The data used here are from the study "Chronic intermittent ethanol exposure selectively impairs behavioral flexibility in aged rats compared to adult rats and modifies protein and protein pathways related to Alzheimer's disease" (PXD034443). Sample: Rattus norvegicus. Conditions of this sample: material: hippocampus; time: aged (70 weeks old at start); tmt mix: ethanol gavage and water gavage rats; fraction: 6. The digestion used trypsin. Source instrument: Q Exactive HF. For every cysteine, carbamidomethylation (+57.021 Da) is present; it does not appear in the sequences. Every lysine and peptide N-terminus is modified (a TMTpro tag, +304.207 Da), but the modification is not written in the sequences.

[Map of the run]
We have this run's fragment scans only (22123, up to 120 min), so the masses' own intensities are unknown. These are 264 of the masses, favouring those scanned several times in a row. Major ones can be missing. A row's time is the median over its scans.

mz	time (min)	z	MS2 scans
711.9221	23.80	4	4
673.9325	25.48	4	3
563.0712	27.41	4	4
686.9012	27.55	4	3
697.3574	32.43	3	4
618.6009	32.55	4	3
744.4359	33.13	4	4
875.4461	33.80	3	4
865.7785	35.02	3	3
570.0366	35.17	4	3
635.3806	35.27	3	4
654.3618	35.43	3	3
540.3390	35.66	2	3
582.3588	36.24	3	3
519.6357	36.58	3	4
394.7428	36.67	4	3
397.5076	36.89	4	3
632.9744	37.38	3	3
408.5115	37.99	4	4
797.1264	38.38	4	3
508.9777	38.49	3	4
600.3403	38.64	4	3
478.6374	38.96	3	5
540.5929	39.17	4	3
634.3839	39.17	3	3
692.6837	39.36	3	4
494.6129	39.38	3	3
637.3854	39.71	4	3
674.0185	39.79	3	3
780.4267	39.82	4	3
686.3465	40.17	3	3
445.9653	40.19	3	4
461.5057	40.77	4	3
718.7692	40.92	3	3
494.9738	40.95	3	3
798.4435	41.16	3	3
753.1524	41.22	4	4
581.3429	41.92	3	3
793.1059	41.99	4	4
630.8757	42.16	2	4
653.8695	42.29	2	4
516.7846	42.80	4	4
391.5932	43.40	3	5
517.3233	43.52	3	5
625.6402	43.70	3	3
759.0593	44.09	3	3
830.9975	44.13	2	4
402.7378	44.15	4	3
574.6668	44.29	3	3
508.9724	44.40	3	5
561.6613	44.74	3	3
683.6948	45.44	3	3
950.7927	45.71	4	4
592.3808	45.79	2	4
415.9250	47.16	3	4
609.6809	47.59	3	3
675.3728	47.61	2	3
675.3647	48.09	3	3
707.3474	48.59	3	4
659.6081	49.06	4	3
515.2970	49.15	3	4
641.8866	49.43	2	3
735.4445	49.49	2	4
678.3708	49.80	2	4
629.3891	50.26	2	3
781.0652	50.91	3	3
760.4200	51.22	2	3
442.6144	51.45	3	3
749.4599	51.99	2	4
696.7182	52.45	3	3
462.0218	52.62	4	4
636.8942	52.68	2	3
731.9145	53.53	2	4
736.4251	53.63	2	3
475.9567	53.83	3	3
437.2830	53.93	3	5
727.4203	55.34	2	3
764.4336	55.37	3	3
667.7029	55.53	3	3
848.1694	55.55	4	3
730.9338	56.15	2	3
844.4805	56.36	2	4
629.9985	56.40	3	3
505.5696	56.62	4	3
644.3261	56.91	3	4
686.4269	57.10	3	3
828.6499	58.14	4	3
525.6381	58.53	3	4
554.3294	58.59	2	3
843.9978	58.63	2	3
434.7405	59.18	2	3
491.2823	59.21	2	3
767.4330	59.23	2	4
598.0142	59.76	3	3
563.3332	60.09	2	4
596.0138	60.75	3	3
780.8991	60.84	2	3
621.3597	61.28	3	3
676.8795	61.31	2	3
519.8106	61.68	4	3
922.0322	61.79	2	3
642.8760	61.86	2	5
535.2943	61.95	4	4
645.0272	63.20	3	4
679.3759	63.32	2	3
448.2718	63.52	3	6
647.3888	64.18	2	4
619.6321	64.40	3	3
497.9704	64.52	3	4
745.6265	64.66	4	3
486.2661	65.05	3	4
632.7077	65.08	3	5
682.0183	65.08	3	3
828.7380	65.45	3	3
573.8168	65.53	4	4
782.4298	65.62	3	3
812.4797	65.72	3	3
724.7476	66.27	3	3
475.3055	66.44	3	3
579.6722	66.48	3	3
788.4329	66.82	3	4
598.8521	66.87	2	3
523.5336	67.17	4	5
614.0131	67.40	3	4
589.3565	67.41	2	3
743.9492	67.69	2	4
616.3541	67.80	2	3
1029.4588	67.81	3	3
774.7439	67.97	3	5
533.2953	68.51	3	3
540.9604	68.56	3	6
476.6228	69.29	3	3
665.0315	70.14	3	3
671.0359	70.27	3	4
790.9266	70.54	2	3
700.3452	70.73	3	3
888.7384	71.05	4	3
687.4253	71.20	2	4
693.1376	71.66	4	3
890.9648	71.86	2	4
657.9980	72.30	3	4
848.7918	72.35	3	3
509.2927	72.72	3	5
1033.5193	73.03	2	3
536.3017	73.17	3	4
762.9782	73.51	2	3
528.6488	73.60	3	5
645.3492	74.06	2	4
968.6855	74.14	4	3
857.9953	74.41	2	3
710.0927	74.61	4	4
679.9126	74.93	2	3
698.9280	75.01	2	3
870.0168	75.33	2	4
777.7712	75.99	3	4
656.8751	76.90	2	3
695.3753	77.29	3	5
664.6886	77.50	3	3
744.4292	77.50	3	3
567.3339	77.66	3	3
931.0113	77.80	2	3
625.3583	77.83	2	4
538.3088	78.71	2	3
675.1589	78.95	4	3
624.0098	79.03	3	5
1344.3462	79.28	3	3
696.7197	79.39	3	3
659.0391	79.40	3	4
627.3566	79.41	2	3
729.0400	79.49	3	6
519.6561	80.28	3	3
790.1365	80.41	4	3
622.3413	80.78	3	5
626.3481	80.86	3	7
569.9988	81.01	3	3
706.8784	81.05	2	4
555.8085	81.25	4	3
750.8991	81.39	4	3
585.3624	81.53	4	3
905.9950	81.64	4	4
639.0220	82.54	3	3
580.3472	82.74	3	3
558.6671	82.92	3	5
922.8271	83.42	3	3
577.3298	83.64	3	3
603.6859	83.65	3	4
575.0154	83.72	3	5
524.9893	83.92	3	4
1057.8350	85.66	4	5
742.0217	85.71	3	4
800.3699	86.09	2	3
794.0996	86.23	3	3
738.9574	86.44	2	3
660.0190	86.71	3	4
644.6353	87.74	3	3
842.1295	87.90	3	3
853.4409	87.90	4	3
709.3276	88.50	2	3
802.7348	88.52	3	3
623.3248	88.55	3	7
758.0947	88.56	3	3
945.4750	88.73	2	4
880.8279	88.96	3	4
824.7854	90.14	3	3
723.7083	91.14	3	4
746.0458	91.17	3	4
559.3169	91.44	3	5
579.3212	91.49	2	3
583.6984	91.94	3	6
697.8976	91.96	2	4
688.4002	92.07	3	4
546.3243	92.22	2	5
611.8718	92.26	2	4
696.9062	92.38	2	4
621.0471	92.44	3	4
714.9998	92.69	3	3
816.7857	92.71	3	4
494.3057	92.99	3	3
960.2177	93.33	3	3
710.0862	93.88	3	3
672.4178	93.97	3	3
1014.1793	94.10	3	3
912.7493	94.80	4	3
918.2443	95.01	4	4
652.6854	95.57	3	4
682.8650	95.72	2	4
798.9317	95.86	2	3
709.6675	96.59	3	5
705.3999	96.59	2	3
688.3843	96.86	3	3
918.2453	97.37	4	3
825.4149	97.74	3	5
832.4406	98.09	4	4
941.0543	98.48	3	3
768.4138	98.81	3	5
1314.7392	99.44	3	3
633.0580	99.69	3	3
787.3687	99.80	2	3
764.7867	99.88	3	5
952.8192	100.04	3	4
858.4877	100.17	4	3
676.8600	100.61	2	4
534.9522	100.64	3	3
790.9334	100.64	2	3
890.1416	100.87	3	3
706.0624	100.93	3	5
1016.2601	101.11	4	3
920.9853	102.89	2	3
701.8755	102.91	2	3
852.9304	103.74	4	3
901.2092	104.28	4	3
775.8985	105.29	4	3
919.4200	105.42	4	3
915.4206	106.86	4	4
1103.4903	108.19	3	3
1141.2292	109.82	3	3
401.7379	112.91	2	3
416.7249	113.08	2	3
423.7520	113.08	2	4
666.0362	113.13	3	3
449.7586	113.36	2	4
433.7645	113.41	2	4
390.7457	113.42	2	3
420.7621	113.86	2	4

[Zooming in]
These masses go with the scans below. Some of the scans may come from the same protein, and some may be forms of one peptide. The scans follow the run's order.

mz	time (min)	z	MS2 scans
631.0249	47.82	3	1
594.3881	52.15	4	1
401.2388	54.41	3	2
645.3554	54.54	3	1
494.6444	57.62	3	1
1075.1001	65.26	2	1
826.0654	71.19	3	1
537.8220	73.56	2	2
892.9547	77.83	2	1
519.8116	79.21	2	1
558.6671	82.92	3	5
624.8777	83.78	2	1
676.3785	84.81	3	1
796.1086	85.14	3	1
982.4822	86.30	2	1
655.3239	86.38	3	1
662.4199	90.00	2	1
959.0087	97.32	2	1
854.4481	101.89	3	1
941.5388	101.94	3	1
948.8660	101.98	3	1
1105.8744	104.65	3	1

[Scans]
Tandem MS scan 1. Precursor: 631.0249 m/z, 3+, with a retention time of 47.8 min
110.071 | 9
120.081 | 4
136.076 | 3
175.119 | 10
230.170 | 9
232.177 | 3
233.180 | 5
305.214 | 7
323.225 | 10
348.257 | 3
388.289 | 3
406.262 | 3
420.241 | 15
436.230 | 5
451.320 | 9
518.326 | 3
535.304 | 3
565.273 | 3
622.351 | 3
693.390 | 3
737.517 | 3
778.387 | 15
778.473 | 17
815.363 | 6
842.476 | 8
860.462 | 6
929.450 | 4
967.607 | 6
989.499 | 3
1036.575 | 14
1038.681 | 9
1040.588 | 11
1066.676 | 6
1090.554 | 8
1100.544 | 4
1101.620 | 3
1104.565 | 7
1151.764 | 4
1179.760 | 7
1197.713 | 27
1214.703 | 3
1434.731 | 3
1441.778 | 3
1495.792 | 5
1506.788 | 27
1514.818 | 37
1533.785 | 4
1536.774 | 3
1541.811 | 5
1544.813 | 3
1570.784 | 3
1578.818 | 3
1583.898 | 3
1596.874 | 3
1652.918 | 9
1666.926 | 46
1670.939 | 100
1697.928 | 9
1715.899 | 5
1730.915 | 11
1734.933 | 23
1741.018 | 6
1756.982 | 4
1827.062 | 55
Candidates, best first: {"KTEVLM(ox)ENFR": 0.90}
Peak annotations: 120.08 = immonium F, 175.12 = y1, 305.21 = tag ion, 436.23 = y3, 565.27 = y4, 737.52 = b1, 860.46 = y7-CH4SO, 967.61 = b3, 989.50 = y8-CH4SO, 1038.68 = a4, 1066.68 = b4, 1090.55 = y9-CH4SO, 1151.76 = a5, 1179.76 = b5

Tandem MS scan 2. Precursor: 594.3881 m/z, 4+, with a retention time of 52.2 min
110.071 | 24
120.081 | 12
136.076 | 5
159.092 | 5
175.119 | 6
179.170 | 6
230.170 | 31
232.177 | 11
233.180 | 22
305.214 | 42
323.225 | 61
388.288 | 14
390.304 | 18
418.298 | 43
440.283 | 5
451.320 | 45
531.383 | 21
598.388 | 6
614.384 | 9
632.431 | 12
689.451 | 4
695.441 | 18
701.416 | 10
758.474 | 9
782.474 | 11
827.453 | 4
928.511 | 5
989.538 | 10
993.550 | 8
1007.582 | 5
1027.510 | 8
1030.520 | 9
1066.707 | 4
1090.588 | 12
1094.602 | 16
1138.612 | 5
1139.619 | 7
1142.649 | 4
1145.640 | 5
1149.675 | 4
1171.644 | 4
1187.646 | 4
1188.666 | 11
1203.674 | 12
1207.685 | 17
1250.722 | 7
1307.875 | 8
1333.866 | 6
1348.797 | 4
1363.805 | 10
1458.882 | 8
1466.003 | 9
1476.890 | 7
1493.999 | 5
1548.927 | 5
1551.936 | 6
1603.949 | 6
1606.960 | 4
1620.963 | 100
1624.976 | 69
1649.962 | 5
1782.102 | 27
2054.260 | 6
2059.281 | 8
Candidates, best first: {"GKKPGIVSPFK": 0.90}
Peak annotations: 120.08 = immonium F, 305.21 = tag ion, 451.32 = y1, 598.39 = y2, 695.44 = y3, 782.47 = y4, 1466.00 = a6, 1494.00 = b6

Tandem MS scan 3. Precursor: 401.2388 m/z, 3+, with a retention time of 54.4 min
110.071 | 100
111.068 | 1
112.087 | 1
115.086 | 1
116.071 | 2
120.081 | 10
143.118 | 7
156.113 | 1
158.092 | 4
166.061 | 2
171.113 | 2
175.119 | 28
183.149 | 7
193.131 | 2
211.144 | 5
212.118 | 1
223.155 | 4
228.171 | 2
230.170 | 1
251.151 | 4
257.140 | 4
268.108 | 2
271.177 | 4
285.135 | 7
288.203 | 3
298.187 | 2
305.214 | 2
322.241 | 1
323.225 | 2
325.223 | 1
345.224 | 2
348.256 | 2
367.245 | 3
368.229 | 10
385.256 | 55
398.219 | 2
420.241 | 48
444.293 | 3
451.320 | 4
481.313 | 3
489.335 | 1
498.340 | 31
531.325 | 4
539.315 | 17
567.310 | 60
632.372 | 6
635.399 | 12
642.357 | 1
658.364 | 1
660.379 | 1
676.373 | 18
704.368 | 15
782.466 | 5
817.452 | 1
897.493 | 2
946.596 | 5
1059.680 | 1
Candidates, best first: {"DFHLPLR": 0.99}
Peak annotations: 110.07 = immonium H, 112.09 = immonium R-NH3, 120.08 = immonium F, 158.09 = y1-NH3, 175.12 = y1, 183.15 = internal LP-CO, 193.13 = y3++, 211.14 = internal LP, 223.16 = internal HL-CO, 251.15 = internal HL, 257.14 = internal FH-CO, 271.18 = y2-NH3, 285.14 = internal FH, 288.20 = y2, 305.21 = tag ion, 367.25 = y3-H2O, 368.23 = y3-NH3, 385.26 = y3, 398.22 = internal FHL, 420.24 = b1, 481.31 = y4-NH3, 498.34 = y4, 539.32 = a2, 567.31 = b2, 635.40 = y5, 676.37 = a3, 704.37 = b3, 782.47 = y6, 817.45 = b4

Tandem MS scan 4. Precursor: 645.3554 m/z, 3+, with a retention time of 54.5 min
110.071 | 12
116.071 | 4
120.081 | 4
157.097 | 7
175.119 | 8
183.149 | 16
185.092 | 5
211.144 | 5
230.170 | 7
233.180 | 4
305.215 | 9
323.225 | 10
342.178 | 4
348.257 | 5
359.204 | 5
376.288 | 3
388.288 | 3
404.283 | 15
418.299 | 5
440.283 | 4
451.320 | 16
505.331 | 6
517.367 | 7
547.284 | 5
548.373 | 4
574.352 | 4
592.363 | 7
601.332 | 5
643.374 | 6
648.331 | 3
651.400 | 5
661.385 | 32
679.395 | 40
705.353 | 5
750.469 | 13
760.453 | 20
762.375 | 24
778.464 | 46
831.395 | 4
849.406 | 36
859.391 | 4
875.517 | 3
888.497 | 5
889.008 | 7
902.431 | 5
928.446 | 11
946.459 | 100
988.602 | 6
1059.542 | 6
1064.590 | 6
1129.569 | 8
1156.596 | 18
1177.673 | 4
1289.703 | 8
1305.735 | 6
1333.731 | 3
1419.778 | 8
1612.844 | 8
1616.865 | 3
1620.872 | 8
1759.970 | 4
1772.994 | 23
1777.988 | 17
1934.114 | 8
Candidates, best first: {"VTSSVPLPSGGTSTPSR": 0.99}
Peak annotations: 157.10 = internal PS-CO, 175.12 = y1, 183.15 = internal PL-CO, 185.09 = internal PS, 211.14 = internal PL, 305.22 = tag ion, 342.18 = y3-NH3, 359.20 = y3, 376.29 = a1, 404.28 = b1, 505.33 = b2, 547.28 = y5, 574.35 = b3-H2O, 592.36 = b3, 648.33 = y6, 651.40 = a4, 661.39 = b4-H2O, 679.40 = b4, 705.35 = y7, 750.47 = a5, 760.45 = b5-H2O, 762.38 = y8, 778.46 = b5, 831.40 = y9-H2O, 849.41 = y9, 875.52 = b6, 928.45 = y10-H2O, 946.46 = y10, 988.60 = b7, 1059.54 = y11, 1156.60 = y12

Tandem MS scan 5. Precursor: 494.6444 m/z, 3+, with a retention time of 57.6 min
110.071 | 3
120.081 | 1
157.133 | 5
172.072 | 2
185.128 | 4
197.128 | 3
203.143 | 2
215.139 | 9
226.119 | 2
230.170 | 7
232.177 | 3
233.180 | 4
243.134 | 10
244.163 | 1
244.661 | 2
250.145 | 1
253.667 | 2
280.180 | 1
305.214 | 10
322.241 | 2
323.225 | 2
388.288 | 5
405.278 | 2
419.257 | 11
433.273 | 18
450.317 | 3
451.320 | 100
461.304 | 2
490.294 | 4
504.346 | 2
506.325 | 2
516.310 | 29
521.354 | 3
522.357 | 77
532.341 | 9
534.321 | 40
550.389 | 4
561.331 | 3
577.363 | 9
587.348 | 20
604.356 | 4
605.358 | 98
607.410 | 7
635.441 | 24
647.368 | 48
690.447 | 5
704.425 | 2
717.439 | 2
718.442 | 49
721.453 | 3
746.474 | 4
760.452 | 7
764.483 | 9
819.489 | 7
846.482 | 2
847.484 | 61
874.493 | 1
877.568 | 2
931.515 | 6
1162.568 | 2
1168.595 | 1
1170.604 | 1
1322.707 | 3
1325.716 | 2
Candidates, best first: {"QTALELAK": 0.99}
Peak annotations: 157.13 = internal AL-CO, 185.13 = internal AL, 215.14 = internal LE-CO, 243.13 = internal LE, 305.21 = tag ion, 405.28 = a1, 433.27 = b1, 451.32 = y1, 504.35 = y2-H2O, 506.33 = a2, 516.31 = b2-H2O, 522.36 = y2, 534.32 = b2, 577.36 = a3, 587.35 = b3-H2O, 605.36 = b3, 635.44 = y3, 690.45 = a4, 718.44 = b4, 746.47 = y4-H2O, 764.48 = y4, 819.49 = a5, 847.48 = b5, 877.57 = y5

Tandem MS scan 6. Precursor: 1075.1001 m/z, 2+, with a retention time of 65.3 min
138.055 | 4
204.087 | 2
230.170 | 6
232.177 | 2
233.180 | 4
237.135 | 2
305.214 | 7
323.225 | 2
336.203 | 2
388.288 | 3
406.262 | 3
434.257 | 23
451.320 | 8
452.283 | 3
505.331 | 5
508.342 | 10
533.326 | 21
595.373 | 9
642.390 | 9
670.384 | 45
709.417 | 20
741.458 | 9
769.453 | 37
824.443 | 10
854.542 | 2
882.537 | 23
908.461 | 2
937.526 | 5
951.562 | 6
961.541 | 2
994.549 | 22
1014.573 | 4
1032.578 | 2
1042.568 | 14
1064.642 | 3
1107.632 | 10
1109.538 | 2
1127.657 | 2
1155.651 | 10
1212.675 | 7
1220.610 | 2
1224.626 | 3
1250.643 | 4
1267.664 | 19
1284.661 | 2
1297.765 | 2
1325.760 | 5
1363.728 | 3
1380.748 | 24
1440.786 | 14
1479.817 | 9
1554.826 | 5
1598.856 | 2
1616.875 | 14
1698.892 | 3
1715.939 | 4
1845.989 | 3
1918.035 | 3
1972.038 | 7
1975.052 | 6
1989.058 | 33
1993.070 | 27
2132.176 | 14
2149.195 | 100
Candidates, best first: {"EVHVLCLGLDNSGK": 0.99}
Peak annotations: 237.14 = internal VH, 305.21 = tag ion, 336.20 = internal VHV, 406.26 = a1, 434.26 = b1, 451.32 = y1, 505.33 = a2, 508.34 = y2, 533.33 = b2, 595.37 = y3, 642.39 = a3, 670.38 = b3, 709.42 = y4, 741.46 = a4, 769.45 = b4, 824.44 = y5, 854.54 = a5, 882.54 = b5, 937.53 = y6, 994.55 = y7, 1014.57 = a6, 1042.57 = b6, 1107.63 = y8, 1127.66 = a7, 1155.65 = b7, 1212.68 = b8, 1250.64 = y9-NH3, 1267.66 = y9, 1297.77 = a9, 1325.76 = b9, 1363.73 = y10-NH3, 1380.75 = y10, 1440.79 = b10, 1479.82 = y11, 1554.83 = b11, 1598.86 = y12-H2O, 1616.88 = y12, 1698.89 = b13, 1715.94 = y13, 2149.20 = parent

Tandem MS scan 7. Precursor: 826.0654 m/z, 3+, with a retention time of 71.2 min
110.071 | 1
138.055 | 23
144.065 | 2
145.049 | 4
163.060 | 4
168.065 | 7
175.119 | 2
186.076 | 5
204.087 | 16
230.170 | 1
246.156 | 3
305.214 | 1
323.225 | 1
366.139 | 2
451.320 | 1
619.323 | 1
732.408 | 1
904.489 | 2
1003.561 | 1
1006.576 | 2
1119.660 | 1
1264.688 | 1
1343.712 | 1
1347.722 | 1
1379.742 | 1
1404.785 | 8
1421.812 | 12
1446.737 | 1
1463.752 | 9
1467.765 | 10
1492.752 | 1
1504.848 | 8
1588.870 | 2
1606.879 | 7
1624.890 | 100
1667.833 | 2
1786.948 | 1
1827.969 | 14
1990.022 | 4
Candidates, best first: {"N(HexNAc2Hex4)VTALLMEAR": 0.90}
Peak annotations: 138.06 = ox HexNAc fragment, 144.07 = ox HexNAc fragment, 168.07 = ox HexNAc-2H2O, 175.12 = y1, 186.08 = ox HexNAc-H2O, 204.09 = ox HexNAc, 246.16 = y2, 305.21 = tag ion, 366.14 = ox HexHexNAc, 619.32 = y5, 732.41 = y6, 904.49 = y8, 1003.56 = y9, 1421.81 = Y0, 1624.89 = Y1, 1827.97 = Y2, 1990.02 = Y3

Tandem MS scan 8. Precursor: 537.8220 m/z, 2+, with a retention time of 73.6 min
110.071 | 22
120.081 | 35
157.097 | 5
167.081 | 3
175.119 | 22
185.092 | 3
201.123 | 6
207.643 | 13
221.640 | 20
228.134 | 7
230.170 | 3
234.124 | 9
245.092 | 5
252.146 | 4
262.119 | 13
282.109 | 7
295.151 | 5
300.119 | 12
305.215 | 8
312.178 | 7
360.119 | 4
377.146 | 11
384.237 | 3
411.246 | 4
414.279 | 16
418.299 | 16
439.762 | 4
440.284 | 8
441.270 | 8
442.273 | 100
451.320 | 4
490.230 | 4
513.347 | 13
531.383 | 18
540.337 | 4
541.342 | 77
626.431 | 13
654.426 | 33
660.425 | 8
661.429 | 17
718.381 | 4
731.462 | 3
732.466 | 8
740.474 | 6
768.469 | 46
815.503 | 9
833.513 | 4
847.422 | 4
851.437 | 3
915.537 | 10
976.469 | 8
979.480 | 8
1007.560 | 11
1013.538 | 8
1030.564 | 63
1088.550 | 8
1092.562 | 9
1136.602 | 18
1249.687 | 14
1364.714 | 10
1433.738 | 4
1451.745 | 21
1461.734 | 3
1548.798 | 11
Candidates, best first: none found

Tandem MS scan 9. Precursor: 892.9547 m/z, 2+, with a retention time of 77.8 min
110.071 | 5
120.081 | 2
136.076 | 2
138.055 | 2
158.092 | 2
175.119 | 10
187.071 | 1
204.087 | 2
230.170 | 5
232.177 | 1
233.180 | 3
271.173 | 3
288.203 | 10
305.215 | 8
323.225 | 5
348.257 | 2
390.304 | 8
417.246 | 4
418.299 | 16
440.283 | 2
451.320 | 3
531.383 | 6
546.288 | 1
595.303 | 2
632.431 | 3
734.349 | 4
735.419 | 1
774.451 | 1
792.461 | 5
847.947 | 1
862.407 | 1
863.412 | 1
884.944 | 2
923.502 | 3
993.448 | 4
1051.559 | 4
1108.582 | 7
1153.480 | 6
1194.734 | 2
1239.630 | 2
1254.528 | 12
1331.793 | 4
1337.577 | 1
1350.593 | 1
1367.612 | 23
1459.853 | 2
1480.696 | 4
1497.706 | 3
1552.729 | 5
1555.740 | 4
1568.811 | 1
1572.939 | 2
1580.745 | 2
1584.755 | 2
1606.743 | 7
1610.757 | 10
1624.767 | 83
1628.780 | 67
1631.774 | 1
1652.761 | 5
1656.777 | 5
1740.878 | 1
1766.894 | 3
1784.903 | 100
Candidates, best first: {"ILTCMQGMEEIR": 0.99}
Peak annotations: 158.09 = y1-NH3, 175.12 = y1, 271.17 = y2-NH3, 288.20 = y2, 305.22 = tag ion, 390.30 = a1, 417.25 = y3, 418.30 = b1, 531.38 = b2, 546.29 = y4, 632.43 = b3, 734.35 = y6, 774.45 = b4-H2O, 792.46 = b4, 862.41 = y7, 923.50 = b5, 993.45 = y8, 1051.56 = b6, 1108.58 = b7, 1153.48 = y9, 1239.63 = b8, 1254.53 = y10, 1350.59 = y11-NH3, 1367.61 = y11, 1497.71 = b10, 1784.90 = parent

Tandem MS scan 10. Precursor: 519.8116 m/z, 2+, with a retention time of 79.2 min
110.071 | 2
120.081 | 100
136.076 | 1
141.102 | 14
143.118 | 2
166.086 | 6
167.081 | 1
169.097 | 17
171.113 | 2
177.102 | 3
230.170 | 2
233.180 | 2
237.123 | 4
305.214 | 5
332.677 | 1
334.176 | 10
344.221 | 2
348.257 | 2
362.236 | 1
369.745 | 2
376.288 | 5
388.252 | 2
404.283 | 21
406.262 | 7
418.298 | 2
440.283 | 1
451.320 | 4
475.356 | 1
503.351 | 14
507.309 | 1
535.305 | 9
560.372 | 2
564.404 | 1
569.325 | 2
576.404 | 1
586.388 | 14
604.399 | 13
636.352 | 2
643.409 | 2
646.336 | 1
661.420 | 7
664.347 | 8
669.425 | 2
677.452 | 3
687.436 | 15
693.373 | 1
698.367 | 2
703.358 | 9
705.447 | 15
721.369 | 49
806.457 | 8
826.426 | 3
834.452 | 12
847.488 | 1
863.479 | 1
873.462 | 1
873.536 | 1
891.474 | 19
Candidates, best first: {"VVTTPAF": 0.99}
Peak annotations: 120.08 = immonium F, 141.10 = internal PA-CO, 166.09 = y1, 169.10 = internal PA, 237.12 = y2, 305.21 = tag ion, 334.18 = y3, 376.29 = a1, 404.28 = b1, 475.36 = a2, 503.35 = b2, 576.40 = a3, 586.39 = b3-H2O, 604.40 = b3, 677.45 = a4, 687.44 = b4-H2O, 705.45 = b4, 873.54 = b6

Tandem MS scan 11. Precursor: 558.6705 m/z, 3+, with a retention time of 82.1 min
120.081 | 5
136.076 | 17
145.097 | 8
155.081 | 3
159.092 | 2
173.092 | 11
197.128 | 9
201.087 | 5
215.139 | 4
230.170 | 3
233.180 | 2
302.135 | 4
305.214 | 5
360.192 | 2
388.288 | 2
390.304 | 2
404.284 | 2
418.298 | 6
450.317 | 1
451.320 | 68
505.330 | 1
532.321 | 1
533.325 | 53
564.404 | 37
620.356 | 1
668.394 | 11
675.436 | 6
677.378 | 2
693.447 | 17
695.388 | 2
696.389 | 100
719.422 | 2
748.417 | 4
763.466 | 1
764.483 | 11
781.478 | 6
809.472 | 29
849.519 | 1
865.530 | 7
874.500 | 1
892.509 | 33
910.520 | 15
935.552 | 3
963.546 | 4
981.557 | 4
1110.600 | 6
Candidates, best first: {"LDYITAEIK": 0.99}
Peak annotations: 136.08 = immonium Y, 145.10 = internal TA-CO, 155.08 = internal TA-H2O, 173.09 = internal TA, 197.13 = internal IT-H2O, 201.09 = internal AE, 215.14 = internal IT, 302.14 = internal TAE, 305.21 = tag ion, 390.30 = a1, 418.30 = b1, 451.32 = y1, 505.33 = a2, 533.33 = b2, 564.40 = y2, 668.39 = a3, 675.44 = y3-H2O, 693.45 = y3, 696.39 = b3, 764.48 = y4, 781.48 = a4, 809.47 = b4, 865.53 = y5, 892.51 = b5-H2O, 910.52 = b5, 963.55 = b6-H2O, 981.56 = b6, 1110.60 = b7

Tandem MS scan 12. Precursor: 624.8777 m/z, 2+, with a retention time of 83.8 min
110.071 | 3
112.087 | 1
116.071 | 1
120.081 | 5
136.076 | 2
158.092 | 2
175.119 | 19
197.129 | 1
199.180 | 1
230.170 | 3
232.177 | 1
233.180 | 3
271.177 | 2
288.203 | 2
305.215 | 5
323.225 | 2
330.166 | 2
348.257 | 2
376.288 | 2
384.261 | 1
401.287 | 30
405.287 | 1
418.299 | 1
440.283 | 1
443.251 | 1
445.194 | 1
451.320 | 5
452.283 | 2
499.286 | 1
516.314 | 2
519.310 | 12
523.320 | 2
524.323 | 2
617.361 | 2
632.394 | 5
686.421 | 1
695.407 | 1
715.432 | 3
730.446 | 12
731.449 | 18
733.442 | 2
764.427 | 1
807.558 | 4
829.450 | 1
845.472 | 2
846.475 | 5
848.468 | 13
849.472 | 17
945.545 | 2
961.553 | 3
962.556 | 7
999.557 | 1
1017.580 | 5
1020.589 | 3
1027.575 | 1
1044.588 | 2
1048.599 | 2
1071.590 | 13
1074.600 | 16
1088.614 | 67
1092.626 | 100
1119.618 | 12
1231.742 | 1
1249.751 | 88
Candidates, best first: {"VDITDLIR": 0.99}
Peak annotations: 112.09 = immonium R-NH3, 158.09 = y1-NH3, 175.12 = y1, 271.18 = y2-NH3, 288.20 = y2, 305.22 = tag ion, 330.17 = internal DIT, 376.29 = a1, 384.26 = y3-NH3, 401.29 = y3, 443.25 = internal ITDL, 445.19 = internal DITD, 499.29 = y4-NH3, 516.31 = y4, 519.31 = b2, 617.36 = y5, 632.39 = b3, 715.43 = b4-H2O, 730.45 = y6, 733.44 = b4, 845.47 = y7, 848.47 = b5, 961.55 = b6

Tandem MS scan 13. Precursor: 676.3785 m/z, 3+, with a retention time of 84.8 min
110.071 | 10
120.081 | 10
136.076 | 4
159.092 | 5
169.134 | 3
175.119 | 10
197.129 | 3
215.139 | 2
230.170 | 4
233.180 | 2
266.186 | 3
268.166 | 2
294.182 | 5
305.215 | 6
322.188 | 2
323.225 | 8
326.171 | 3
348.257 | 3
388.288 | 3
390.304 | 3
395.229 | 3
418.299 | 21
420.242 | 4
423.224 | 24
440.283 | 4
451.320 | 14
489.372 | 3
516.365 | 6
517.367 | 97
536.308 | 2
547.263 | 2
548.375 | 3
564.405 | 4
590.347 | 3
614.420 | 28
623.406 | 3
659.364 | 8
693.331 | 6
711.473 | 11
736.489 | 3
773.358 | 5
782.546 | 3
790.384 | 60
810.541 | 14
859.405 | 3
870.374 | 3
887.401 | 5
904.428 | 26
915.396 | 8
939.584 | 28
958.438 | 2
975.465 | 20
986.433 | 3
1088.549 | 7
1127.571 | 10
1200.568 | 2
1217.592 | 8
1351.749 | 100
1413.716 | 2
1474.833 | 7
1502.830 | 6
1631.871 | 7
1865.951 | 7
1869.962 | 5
Candidates, best first: {"LVPPVELANPENQFR": 0.99}
Peak annotations: 120.08 = immonium F, 169.13 = internal VP-CO, 175.12 = y1, 197.13 = internal VP, 294.18 = internal VPP, 305.22 = tag ion, 322.19 = y2, 326.17 = internal PVE, 390.30 = a1, 418.30 = b1, 423.22 = internal PPVE, 489.37 = a2, 517.37 = b2, 536.31 = internal PPVEL, 547.26 = y4-NH3, 614.42 = b3, 693.33 = y5, 711.47 = b4, 773.36 = y6-NH3, 782.55 = a5, 790.38 = y6, 810.54 = b5, 887.40 = y7-NH3, 904.43 = y7, 939.58 = b6, 958.44 = y8-NH3, 975.47 = y8, 1088.55 = y9, 1200.57 = y10-NH3, 1217.59 = y10, 1413.72 = y12

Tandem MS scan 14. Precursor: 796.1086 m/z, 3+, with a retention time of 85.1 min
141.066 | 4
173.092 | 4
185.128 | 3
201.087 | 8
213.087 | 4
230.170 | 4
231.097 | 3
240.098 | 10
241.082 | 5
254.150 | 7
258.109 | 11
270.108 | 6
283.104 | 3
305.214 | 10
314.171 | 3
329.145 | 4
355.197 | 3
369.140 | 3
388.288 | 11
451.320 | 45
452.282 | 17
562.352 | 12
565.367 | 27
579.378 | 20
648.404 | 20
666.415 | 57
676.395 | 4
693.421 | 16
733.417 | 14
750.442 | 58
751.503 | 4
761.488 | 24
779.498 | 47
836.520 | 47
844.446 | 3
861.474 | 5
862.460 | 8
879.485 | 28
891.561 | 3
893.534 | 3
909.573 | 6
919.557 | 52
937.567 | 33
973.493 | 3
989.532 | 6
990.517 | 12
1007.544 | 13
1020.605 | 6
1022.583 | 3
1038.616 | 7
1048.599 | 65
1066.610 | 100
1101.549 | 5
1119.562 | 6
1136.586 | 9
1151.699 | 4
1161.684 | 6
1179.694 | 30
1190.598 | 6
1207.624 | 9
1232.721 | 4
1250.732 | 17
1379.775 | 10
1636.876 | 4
Candidates, best first: {"FITLGTEIAEQEGNQK": 0.99}
Peak annotations: 173.09 = internal AE-CO, 185.13 = internal IA, 201.09 = internal AE, 213.09 = internal TE-H2O, 231.10 = internal TE, 240.10 = internal EQ-H2O, 258.11 = internal EQ, 305.21 = tag ion, 314.17 = internal EIA, 329.15 = internal AEQ, 451.32 = y1, 452.28 = b1, 562.35 = y2-NH3, 565.37 = b2, 579.38 = y2, 648.40 = b3-H2O, 666.42 = b3, 676.40 = y3-NH3, 693.42 = y3, 733.42 = y4-NH3, 750.44 = y4, 751.50 = a4, 761.49 = b4-H2O, 779.50 = b4, 836.52 = b5, 861.47 = y5-H2O, 862.46 = y5-NH3, 879.49 = y5, 909.57 = a6, 919.56 = b6-H2O, 937.57 = b6, 989.53 = y6-H2O, 990.52 = y6-NH3, 1007.54 = y6, 1038.62 = a7, 1048.60 = b7-H2O, 1066.61 = b7, 1119.56 = y7-NH3, 1136.59 = y7, 1151.70 = a8, 1161.68 = b8-H2O, 1179.69 = b8, 1190.60 = y8-NH3, 1207.62 = y8, 1232.72 = b9-H2O, 1250.73 = b9, 1379.78 = b10, 1636.88 = b12

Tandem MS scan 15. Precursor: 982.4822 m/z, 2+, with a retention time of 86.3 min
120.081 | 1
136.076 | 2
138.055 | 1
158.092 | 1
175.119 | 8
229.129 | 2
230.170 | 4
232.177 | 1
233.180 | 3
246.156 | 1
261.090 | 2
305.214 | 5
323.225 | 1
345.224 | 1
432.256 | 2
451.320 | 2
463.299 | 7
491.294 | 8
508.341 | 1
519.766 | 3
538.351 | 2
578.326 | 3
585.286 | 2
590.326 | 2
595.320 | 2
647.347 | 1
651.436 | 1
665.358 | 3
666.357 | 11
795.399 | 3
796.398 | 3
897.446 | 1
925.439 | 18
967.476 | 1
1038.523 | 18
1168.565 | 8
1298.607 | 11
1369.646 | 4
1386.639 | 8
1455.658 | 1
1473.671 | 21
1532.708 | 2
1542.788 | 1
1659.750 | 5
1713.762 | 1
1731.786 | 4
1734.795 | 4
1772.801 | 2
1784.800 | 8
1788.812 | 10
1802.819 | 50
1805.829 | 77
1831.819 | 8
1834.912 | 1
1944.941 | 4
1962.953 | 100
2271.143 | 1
Candidates, best first: {"WSSMEIMEAYSVAR": 0.99}
Peak annotations: 136.08 = immonium Y, 158.09 = y1-NH3, 175.12 = y1, 229.13 = y2-NH3, 246.16 = y2, 305.21 = tag ion, 345.22 = y3, 432.26 = y4, 463.30 = a1, 491.29 = b1, 578.33 = b2, 595.32 = y5, 647.35 = b3-H2O, 665.36 = b3, 666.36 = y6, 795.40 = y7, 796.40 = b4, 897.45 = a5, 925.44 = b5, 1038.52 = b6, 1168.57 = y10, 1298.61 = b8, 1369.65 = b9, 1386.64 = y12, 1455.66 = y13-H2O, 1473.67 = y13, 1532.71 = b10

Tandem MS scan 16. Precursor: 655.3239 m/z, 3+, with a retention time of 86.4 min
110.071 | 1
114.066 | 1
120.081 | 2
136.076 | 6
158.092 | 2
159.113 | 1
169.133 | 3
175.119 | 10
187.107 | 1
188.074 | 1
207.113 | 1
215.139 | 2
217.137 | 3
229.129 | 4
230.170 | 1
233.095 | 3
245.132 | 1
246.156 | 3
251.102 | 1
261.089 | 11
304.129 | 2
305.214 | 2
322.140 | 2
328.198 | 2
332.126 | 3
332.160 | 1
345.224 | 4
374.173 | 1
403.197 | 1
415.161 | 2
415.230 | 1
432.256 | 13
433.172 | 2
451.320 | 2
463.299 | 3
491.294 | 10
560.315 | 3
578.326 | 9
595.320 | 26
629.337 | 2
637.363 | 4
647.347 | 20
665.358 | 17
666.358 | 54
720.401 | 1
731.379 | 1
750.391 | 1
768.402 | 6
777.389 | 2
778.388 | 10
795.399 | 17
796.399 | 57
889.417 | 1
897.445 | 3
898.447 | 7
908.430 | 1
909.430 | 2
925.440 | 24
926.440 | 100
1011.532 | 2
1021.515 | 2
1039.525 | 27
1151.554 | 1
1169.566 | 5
Same neutral mass as scan 15, at another charge and at about the same time. Recurring here: that scan's b5, y1, y2, y3, y4, y5, y6 and y7.
Candidates, best first: {"WSSMEIMEAYSVAR": 0.99}
Peak annotations: 136.08 = immonium Y, 158.09 = y1-NH3, 159.11 = internal SV-CO, 175.12 = y1, 187.11 = internal SV, 217.14 = internal IM-CO, 229.13 = y2-NH3, 233.10 = internal ME-CO, 245.13 = internal IM, 246.16 = y2, 251.10 = internal YS, 261.09 = internal ME, 304.13 = internal AYS-H2O, 305.21 = tag ion, 322.14 = internal AYS, 328.20 = y3-NH3, 332.13 = internal MEA, 345.22 = y3, 374.17 = internal MEI, 415.23 = y4-NH3, 432.26 = y4, 463.30 = a1, 491.29 = b1, 560.32 = b2-H2O, 578.33 = b2, 595.32 = y5, 637.36 = a3, 647.35 = b3-H2O, 665.36 = b3, 666.36 = y6, 768.40 = a4, 777.39 = y7-H2O, 778.39 = b4-H2O, 795.40 = y7, 796.40 = b4, 897.45 = a5, 908.43 = y8-H2O, 925.44 = b5, 926.44 = y8, 1021.52 = y9-H2O, 1039.53 = y9, 1151.55 = b7-H2O, 1169.57 = b7

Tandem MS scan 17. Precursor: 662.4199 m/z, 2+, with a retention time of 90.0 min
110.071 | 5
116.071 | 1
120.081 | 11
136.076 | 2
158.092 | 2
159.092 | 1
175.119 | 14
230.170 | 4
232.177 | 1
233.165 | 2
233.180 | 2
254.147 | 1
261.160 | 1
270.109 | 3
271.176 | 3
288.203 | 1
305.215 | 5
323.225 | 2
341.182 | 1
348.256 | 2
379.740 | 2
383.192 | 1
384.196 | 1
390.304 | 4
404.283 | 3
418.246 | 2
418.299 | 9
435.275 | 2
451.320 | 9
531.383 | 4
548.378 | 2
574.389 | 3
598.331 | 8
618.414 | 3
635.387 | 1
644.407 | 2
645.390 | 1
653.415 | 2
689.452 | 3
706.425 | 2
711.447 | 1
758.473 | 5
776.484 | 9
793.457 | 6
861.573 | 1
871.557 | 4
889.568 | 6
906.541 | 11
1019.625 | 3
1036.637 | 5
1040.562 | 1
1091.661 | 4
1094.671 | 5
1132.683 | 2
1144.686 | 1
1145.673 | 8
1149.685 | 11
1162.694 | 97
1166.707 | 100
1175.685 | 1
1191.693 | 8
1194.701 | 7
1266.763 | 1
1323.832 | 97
Candidates, best first: {"LISASLFLR": 0.99}
Peak annotations: 120.08 = immonium F, 158.09 = y1-NH3, 175.12 = y1, 271.18 = y2-NH3, 288.20 = y2, 305.22 = tag ion, 390.30 = a1, 418.25 = y3-NH3, 418.30 = b1, 435.28 = y3, 531.38 = b2, 618.41 = b3, 635.39 = y5, 653.42 = parent-H2O++, 689.45 = b4, 706.43 = y6, 758.47 = b5-H2O, 776.48 = b5, 793.46 = y7, 861.57 = a6, 871.56 = b6-H2O, 889.57 = b6, 906.54 = y8, 1036.64 = b7, 1323.83 = parent

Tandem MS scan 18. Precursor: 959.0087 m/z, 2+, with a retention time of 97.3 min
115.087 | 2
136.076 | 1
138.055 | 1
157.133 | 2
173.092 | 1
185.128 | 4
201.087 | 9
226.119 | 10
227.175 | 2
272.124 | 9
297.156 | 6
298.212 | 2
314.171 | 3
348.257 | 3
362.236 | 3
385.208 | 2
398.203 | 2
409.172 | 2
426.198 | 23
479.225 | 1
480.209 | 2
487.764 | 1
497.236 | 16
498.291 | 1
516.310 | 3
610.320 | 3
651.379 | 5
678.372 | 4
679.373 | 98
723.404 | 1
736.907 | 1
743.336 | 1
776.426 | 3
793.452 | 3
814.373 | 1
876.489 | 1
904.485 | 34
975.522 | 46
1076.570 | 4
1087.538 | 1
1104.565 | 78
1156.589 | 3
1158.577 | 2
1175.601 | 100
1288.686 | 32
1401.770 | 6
Candidates, best first: unidentified

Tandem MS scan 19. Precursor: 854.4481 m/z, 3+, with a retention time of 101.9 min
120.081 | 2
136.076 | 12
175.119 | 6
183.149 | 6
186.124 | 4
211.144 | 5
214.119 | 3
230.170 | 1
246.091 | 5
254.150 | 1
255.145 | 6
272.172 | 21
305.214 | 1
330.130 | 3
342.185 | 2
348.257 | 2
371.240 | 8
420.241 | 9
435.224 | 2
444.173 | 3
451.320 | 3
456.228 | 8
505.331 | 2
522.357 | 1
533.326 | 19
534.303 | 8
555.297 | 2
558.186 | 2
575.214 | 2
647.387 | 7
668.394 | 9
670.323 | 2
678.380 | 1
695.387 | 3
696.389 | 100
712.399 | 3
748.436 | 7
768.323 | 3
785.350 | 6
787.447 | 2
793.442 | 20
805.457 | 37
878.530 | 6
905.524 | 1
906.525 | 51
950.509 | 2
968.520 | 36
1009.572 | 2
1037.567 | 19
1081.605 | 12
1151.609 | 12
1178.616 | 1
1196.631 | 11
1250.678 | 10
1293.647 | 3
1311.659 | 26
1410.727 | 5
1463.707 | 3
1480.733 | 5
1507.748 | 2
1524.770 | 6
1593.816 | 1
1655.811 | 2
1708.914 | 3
Candidates, best first: {"DLYPLMNVDDLYGTLYVPR": 0.99}
Peak annotations: 136.08 = immonium Y, 175.12 = y1, 183.15 = internal PL-CO, 186.12 = y3++, 211.14 = internal PL, 214.12 = internal NV, 246.09 = internal MN, 255.15 = y2-NH3, 272.17 = y2, 305.21 = tag ion, 330.13 = internal VDD, 342.19 = internal PLM, 371.24 = y3, 420.24 = b1, 435.22 = internal LYGT, 444.17 = internal NVDD, 456.23 = internal PLMN, 505.33 = a2, 533.33 = b2, 534.30 = y4, 555.30 = internal PLMNV, 647.39 = y5, 668.39 = a3, 670.32 = internal PLMNVD, 678.38 = b3-H2O, 696.39 = b3, 748.44 = y6, 787.45 = y7-H2O, 793.44 = b4, 805.46 = y7, 878.53 = a5, 906.53 = b5, 950.51 = y8-H2O, 968.52 = y8, 1009.57 = a6, 1037.57 = b6, 1081.61 = y9, 1151.61 = b7, 1178.62 = y10-H2O, 1196.63 = y10, 1250.68 = b8, 1293.65 = y11-H2O, 1311.66 = y11, 1410.73 = y12, 1463.71 = b10-NH3, 1480.73 = b10, 1507.75 = y13-NH3, 1524.77 = y13, 1593.82 = b11, 1655.81 = y14

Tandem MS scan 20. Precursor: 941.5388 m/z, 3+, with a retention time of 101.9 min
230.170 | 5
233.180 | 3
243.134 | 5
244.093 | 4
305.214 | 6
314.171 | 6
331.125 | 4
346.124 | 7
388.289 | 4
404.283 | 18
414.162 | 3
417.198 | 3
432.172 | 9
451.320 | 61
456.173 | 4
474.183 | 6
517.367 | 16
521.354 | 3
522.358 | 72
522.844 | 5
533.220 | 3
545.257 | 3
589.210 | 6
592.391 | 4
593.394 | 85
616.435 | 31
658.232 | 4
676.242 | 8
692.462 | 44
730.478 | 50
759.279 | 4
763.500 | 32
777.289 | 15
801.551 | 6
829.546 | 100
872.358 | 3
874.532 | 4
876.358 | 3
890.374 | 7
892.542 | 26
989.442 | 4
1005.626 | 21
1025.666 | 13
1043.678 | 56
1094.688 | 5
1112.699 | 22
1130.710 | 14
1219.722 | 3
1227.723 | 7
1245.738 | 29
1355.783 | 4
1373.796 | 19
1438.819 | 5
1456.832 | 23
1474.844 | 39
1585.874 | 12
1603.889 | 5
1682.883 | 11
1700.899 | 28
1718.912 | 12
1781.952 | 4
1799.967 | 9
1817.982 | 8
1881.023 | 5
Candidates, best first: {"VLVNVLTSDQTEDVLEAVAAK": 0.99}
Peak annotations: 243.13 = internal LE, 244.09 = internal DQ, 305.21 = tag ion, 314.17 = internal LEA, 331.13 = internal SDQ, 346.12 = internal TED, 404.28 = b1, 417.20 = internal LTSD, 432.17 = internal TSDQ, 451.32 = y1, 474.18 = internal DQTE, 517.37 = b2, 522.36 = y2, 593.39 = y3, 616.44 = b3, 692.46 = y4, 730.48 = b4, 763.50 = y5, 801.55 = a5, 829.55 = b5, 874.53 = y6-H2O, 892.54 = y6, 1005.63 = y7, 1025.67 = b7-H2O, 1043.68 = b7, 1112.70 = b8-H2O, 1130.71 = b8, 1219.72 = y9, 1227.72 = b9-H2O, 1245.74 = b9, 1355.78 = b10-H2O, 1373.80 = b10, 1456.83 = b11-H2O, 1474.84 = b11, 1585.87 = b12-H2O, 1603.89 = b12, 1700.90 = b13-H2O, 1718.91 = b13, 1799.97 = b14-H2O, 1817.98 = b14

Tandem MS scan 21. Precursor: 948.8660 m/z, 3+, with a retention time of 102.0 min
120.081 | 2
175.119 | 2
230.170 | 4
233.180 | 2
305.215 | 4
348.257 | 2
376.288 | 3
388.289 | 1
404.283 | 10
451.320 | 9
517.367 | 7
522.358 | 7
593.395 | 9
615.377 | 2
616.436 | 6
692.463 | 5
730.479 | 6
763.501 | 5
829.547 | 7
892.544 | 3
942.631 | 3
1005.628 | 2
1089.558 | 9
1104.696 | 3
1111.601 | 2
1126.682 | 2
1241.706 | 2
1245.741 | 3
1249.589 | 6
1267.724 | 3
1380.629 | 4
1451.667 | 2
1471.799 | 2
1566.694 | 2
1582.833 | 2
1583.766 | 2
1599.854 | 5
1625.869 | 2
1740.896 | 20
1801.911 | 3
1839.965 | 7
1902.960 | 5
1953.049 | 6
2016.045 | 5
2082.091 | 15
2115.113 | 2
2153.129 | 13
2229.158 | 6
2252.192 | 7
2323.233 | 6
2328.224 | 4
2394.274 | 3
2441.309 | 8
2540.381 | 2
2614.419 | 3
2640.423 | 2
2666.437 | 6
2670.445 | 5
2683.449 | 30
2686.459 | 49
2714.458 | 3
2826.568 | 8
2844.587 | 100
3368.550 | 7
Against scan 20, the neutral mass is about 21.98 Da heavier. The peaks in common include that scan's b9, y1, y2, y3, y4, y5, y6 and y7. Shifted by that mass: scan 20's b12 to 1625.87, b13 to 1740.90, b14 to 1839.97.
Candidates, best first: {"VLVNVLTSDQTEDVLEAVAAK with a sodium ion in place of a proton (+21.982 Da); the site is not settled": 0.90}
Peak annotations: 305.22 = tag ion, 376.29 = a1, 404.28 = b1, 451.32 = y1, 517.37 = b2, 522.36 = y2, 593.40 = y3, 616.44 = b3, 692.46 = y4, 730.48 = b4, 763.50 = y5, 829.55 = b5, 892.54 = y6, 942.63 = b6, 1005.63 = y7, 1104.70 = y8, 1245.74 = b9, 1471.80 = y11, 1582.83 = y12-NH3, 1599.85 = y12, 1625.87 = b12, 1740.90 = b13, 1801.91 = y14, 1839.97 = b14, 1902.96 = y15, 1953.05 = b15, 2016.05 = y16, 2082.09 = b16, 2115.11 = y17, 2153.13 = b17, 2229.16 = y18, 2252.19 = b18, 2323.23 = b19, 2328.22 = y19, 2394.27 = b20, 2441.31 = y20, 2844.59 = parent

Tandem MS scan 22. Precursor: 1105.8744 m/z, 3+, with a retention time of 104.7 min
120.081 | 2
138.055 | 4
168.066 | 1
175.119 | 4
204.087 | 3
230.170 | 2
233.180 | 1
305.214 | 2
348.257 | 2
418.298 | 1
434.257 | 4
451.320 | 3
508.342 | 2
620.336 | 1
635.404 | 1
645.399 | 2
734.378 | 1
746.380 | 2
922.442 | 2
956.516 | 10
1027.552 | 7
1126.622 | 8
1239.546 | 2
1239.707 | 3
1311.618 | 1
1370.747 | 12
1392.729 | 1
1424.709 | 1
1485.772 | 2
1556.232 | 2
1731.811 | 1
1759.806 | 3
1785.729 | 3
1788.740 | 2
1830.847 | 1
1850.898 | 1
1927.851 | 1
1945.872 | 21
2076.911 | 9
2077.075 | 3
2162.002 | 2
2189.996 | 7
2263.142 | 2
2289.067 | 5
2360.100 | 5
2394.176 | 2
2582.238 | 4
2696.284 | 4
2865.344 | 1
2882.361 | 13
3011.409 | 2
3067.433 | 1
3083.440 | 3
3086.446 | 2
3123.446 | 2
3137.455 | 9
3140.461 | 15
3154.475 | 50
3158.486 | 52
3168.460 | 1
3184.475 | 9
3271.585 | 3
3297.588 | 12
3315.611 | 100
Candidates, best first: no confident match

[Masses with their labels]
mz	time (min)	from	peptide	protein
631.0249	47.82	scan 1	KTEVLM(ox)ENFR	Ruvbl1
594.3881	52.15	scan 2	GKKPGIVSPFK	Ccm2
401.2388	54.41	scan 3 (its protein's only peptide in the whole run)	DFHLPLR	Cpm (rests on one peptide)
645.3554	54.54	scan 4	VTSSVPLPSGGTSTPSR	Snx17
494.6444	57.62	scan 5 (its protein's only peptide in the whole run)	QTALELAK	Retinol dehydrogenase 13 (A0A8I6AG15) (rests on one peptide)
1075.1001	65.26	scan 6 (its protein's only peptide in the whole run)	EVHVLCLGLDNSGK	Arl6 (rests on one peptide)
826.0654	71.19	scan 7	N(HexNAc2Hex4)VTALLMEAR	Grin1
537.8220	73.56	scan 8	not assigned	-
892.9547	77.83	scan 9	ILTCMQGMEEIR	Ubr1
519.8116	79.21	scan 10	VVTTPAF	ES1 protein homolog, mitochondrial (P56571)
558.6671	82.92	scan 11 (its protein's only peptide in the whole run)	LDYITAEIK	Pfdn6 (rests on one peptide)
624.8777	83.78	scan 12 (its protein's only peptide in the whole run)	VDITDLIR	Tbc1d8b (rests on one peptide)
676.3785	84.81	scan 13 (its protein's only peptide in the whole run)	LVPPVELANPENQFR	Gnas (rests on one peptide)
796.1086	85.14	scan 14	FITLGTEIAEQEGNQK	Kcna1
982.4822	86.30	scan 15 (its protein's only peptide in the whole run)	WSSMEIMEAYSVAR	Kcnab2 (rests on one peptide)
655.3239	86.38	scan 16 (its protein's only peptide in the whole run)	WSSMEIMEAYSVAR	Kcnab2 (rests on one peptide)
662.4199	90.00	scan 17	LISASLFLR	Syngap1 (or a close relative)
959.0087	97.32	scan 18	not assigned	-
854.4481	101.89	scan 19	DLYPLMNVDDLYGTLYVPR	Sardh
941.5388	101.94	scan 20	VLVNVLTSDQTEDVLEAVAAK	Snx17
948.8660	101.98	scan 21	VLVNVLTSDQTEDVLEAVAAK plus a sodium ion in place of a proton (+21.982 Da), site not determined	Snx17
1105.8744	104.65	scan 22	not assigned	-

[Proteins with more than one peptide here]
- Scans 4, 20 and 21: 2 peptides of Sorting nexin-17 (Snx17, Q6AYS6). These scans cover residues 129-149 and 323-339 of its 470 residues.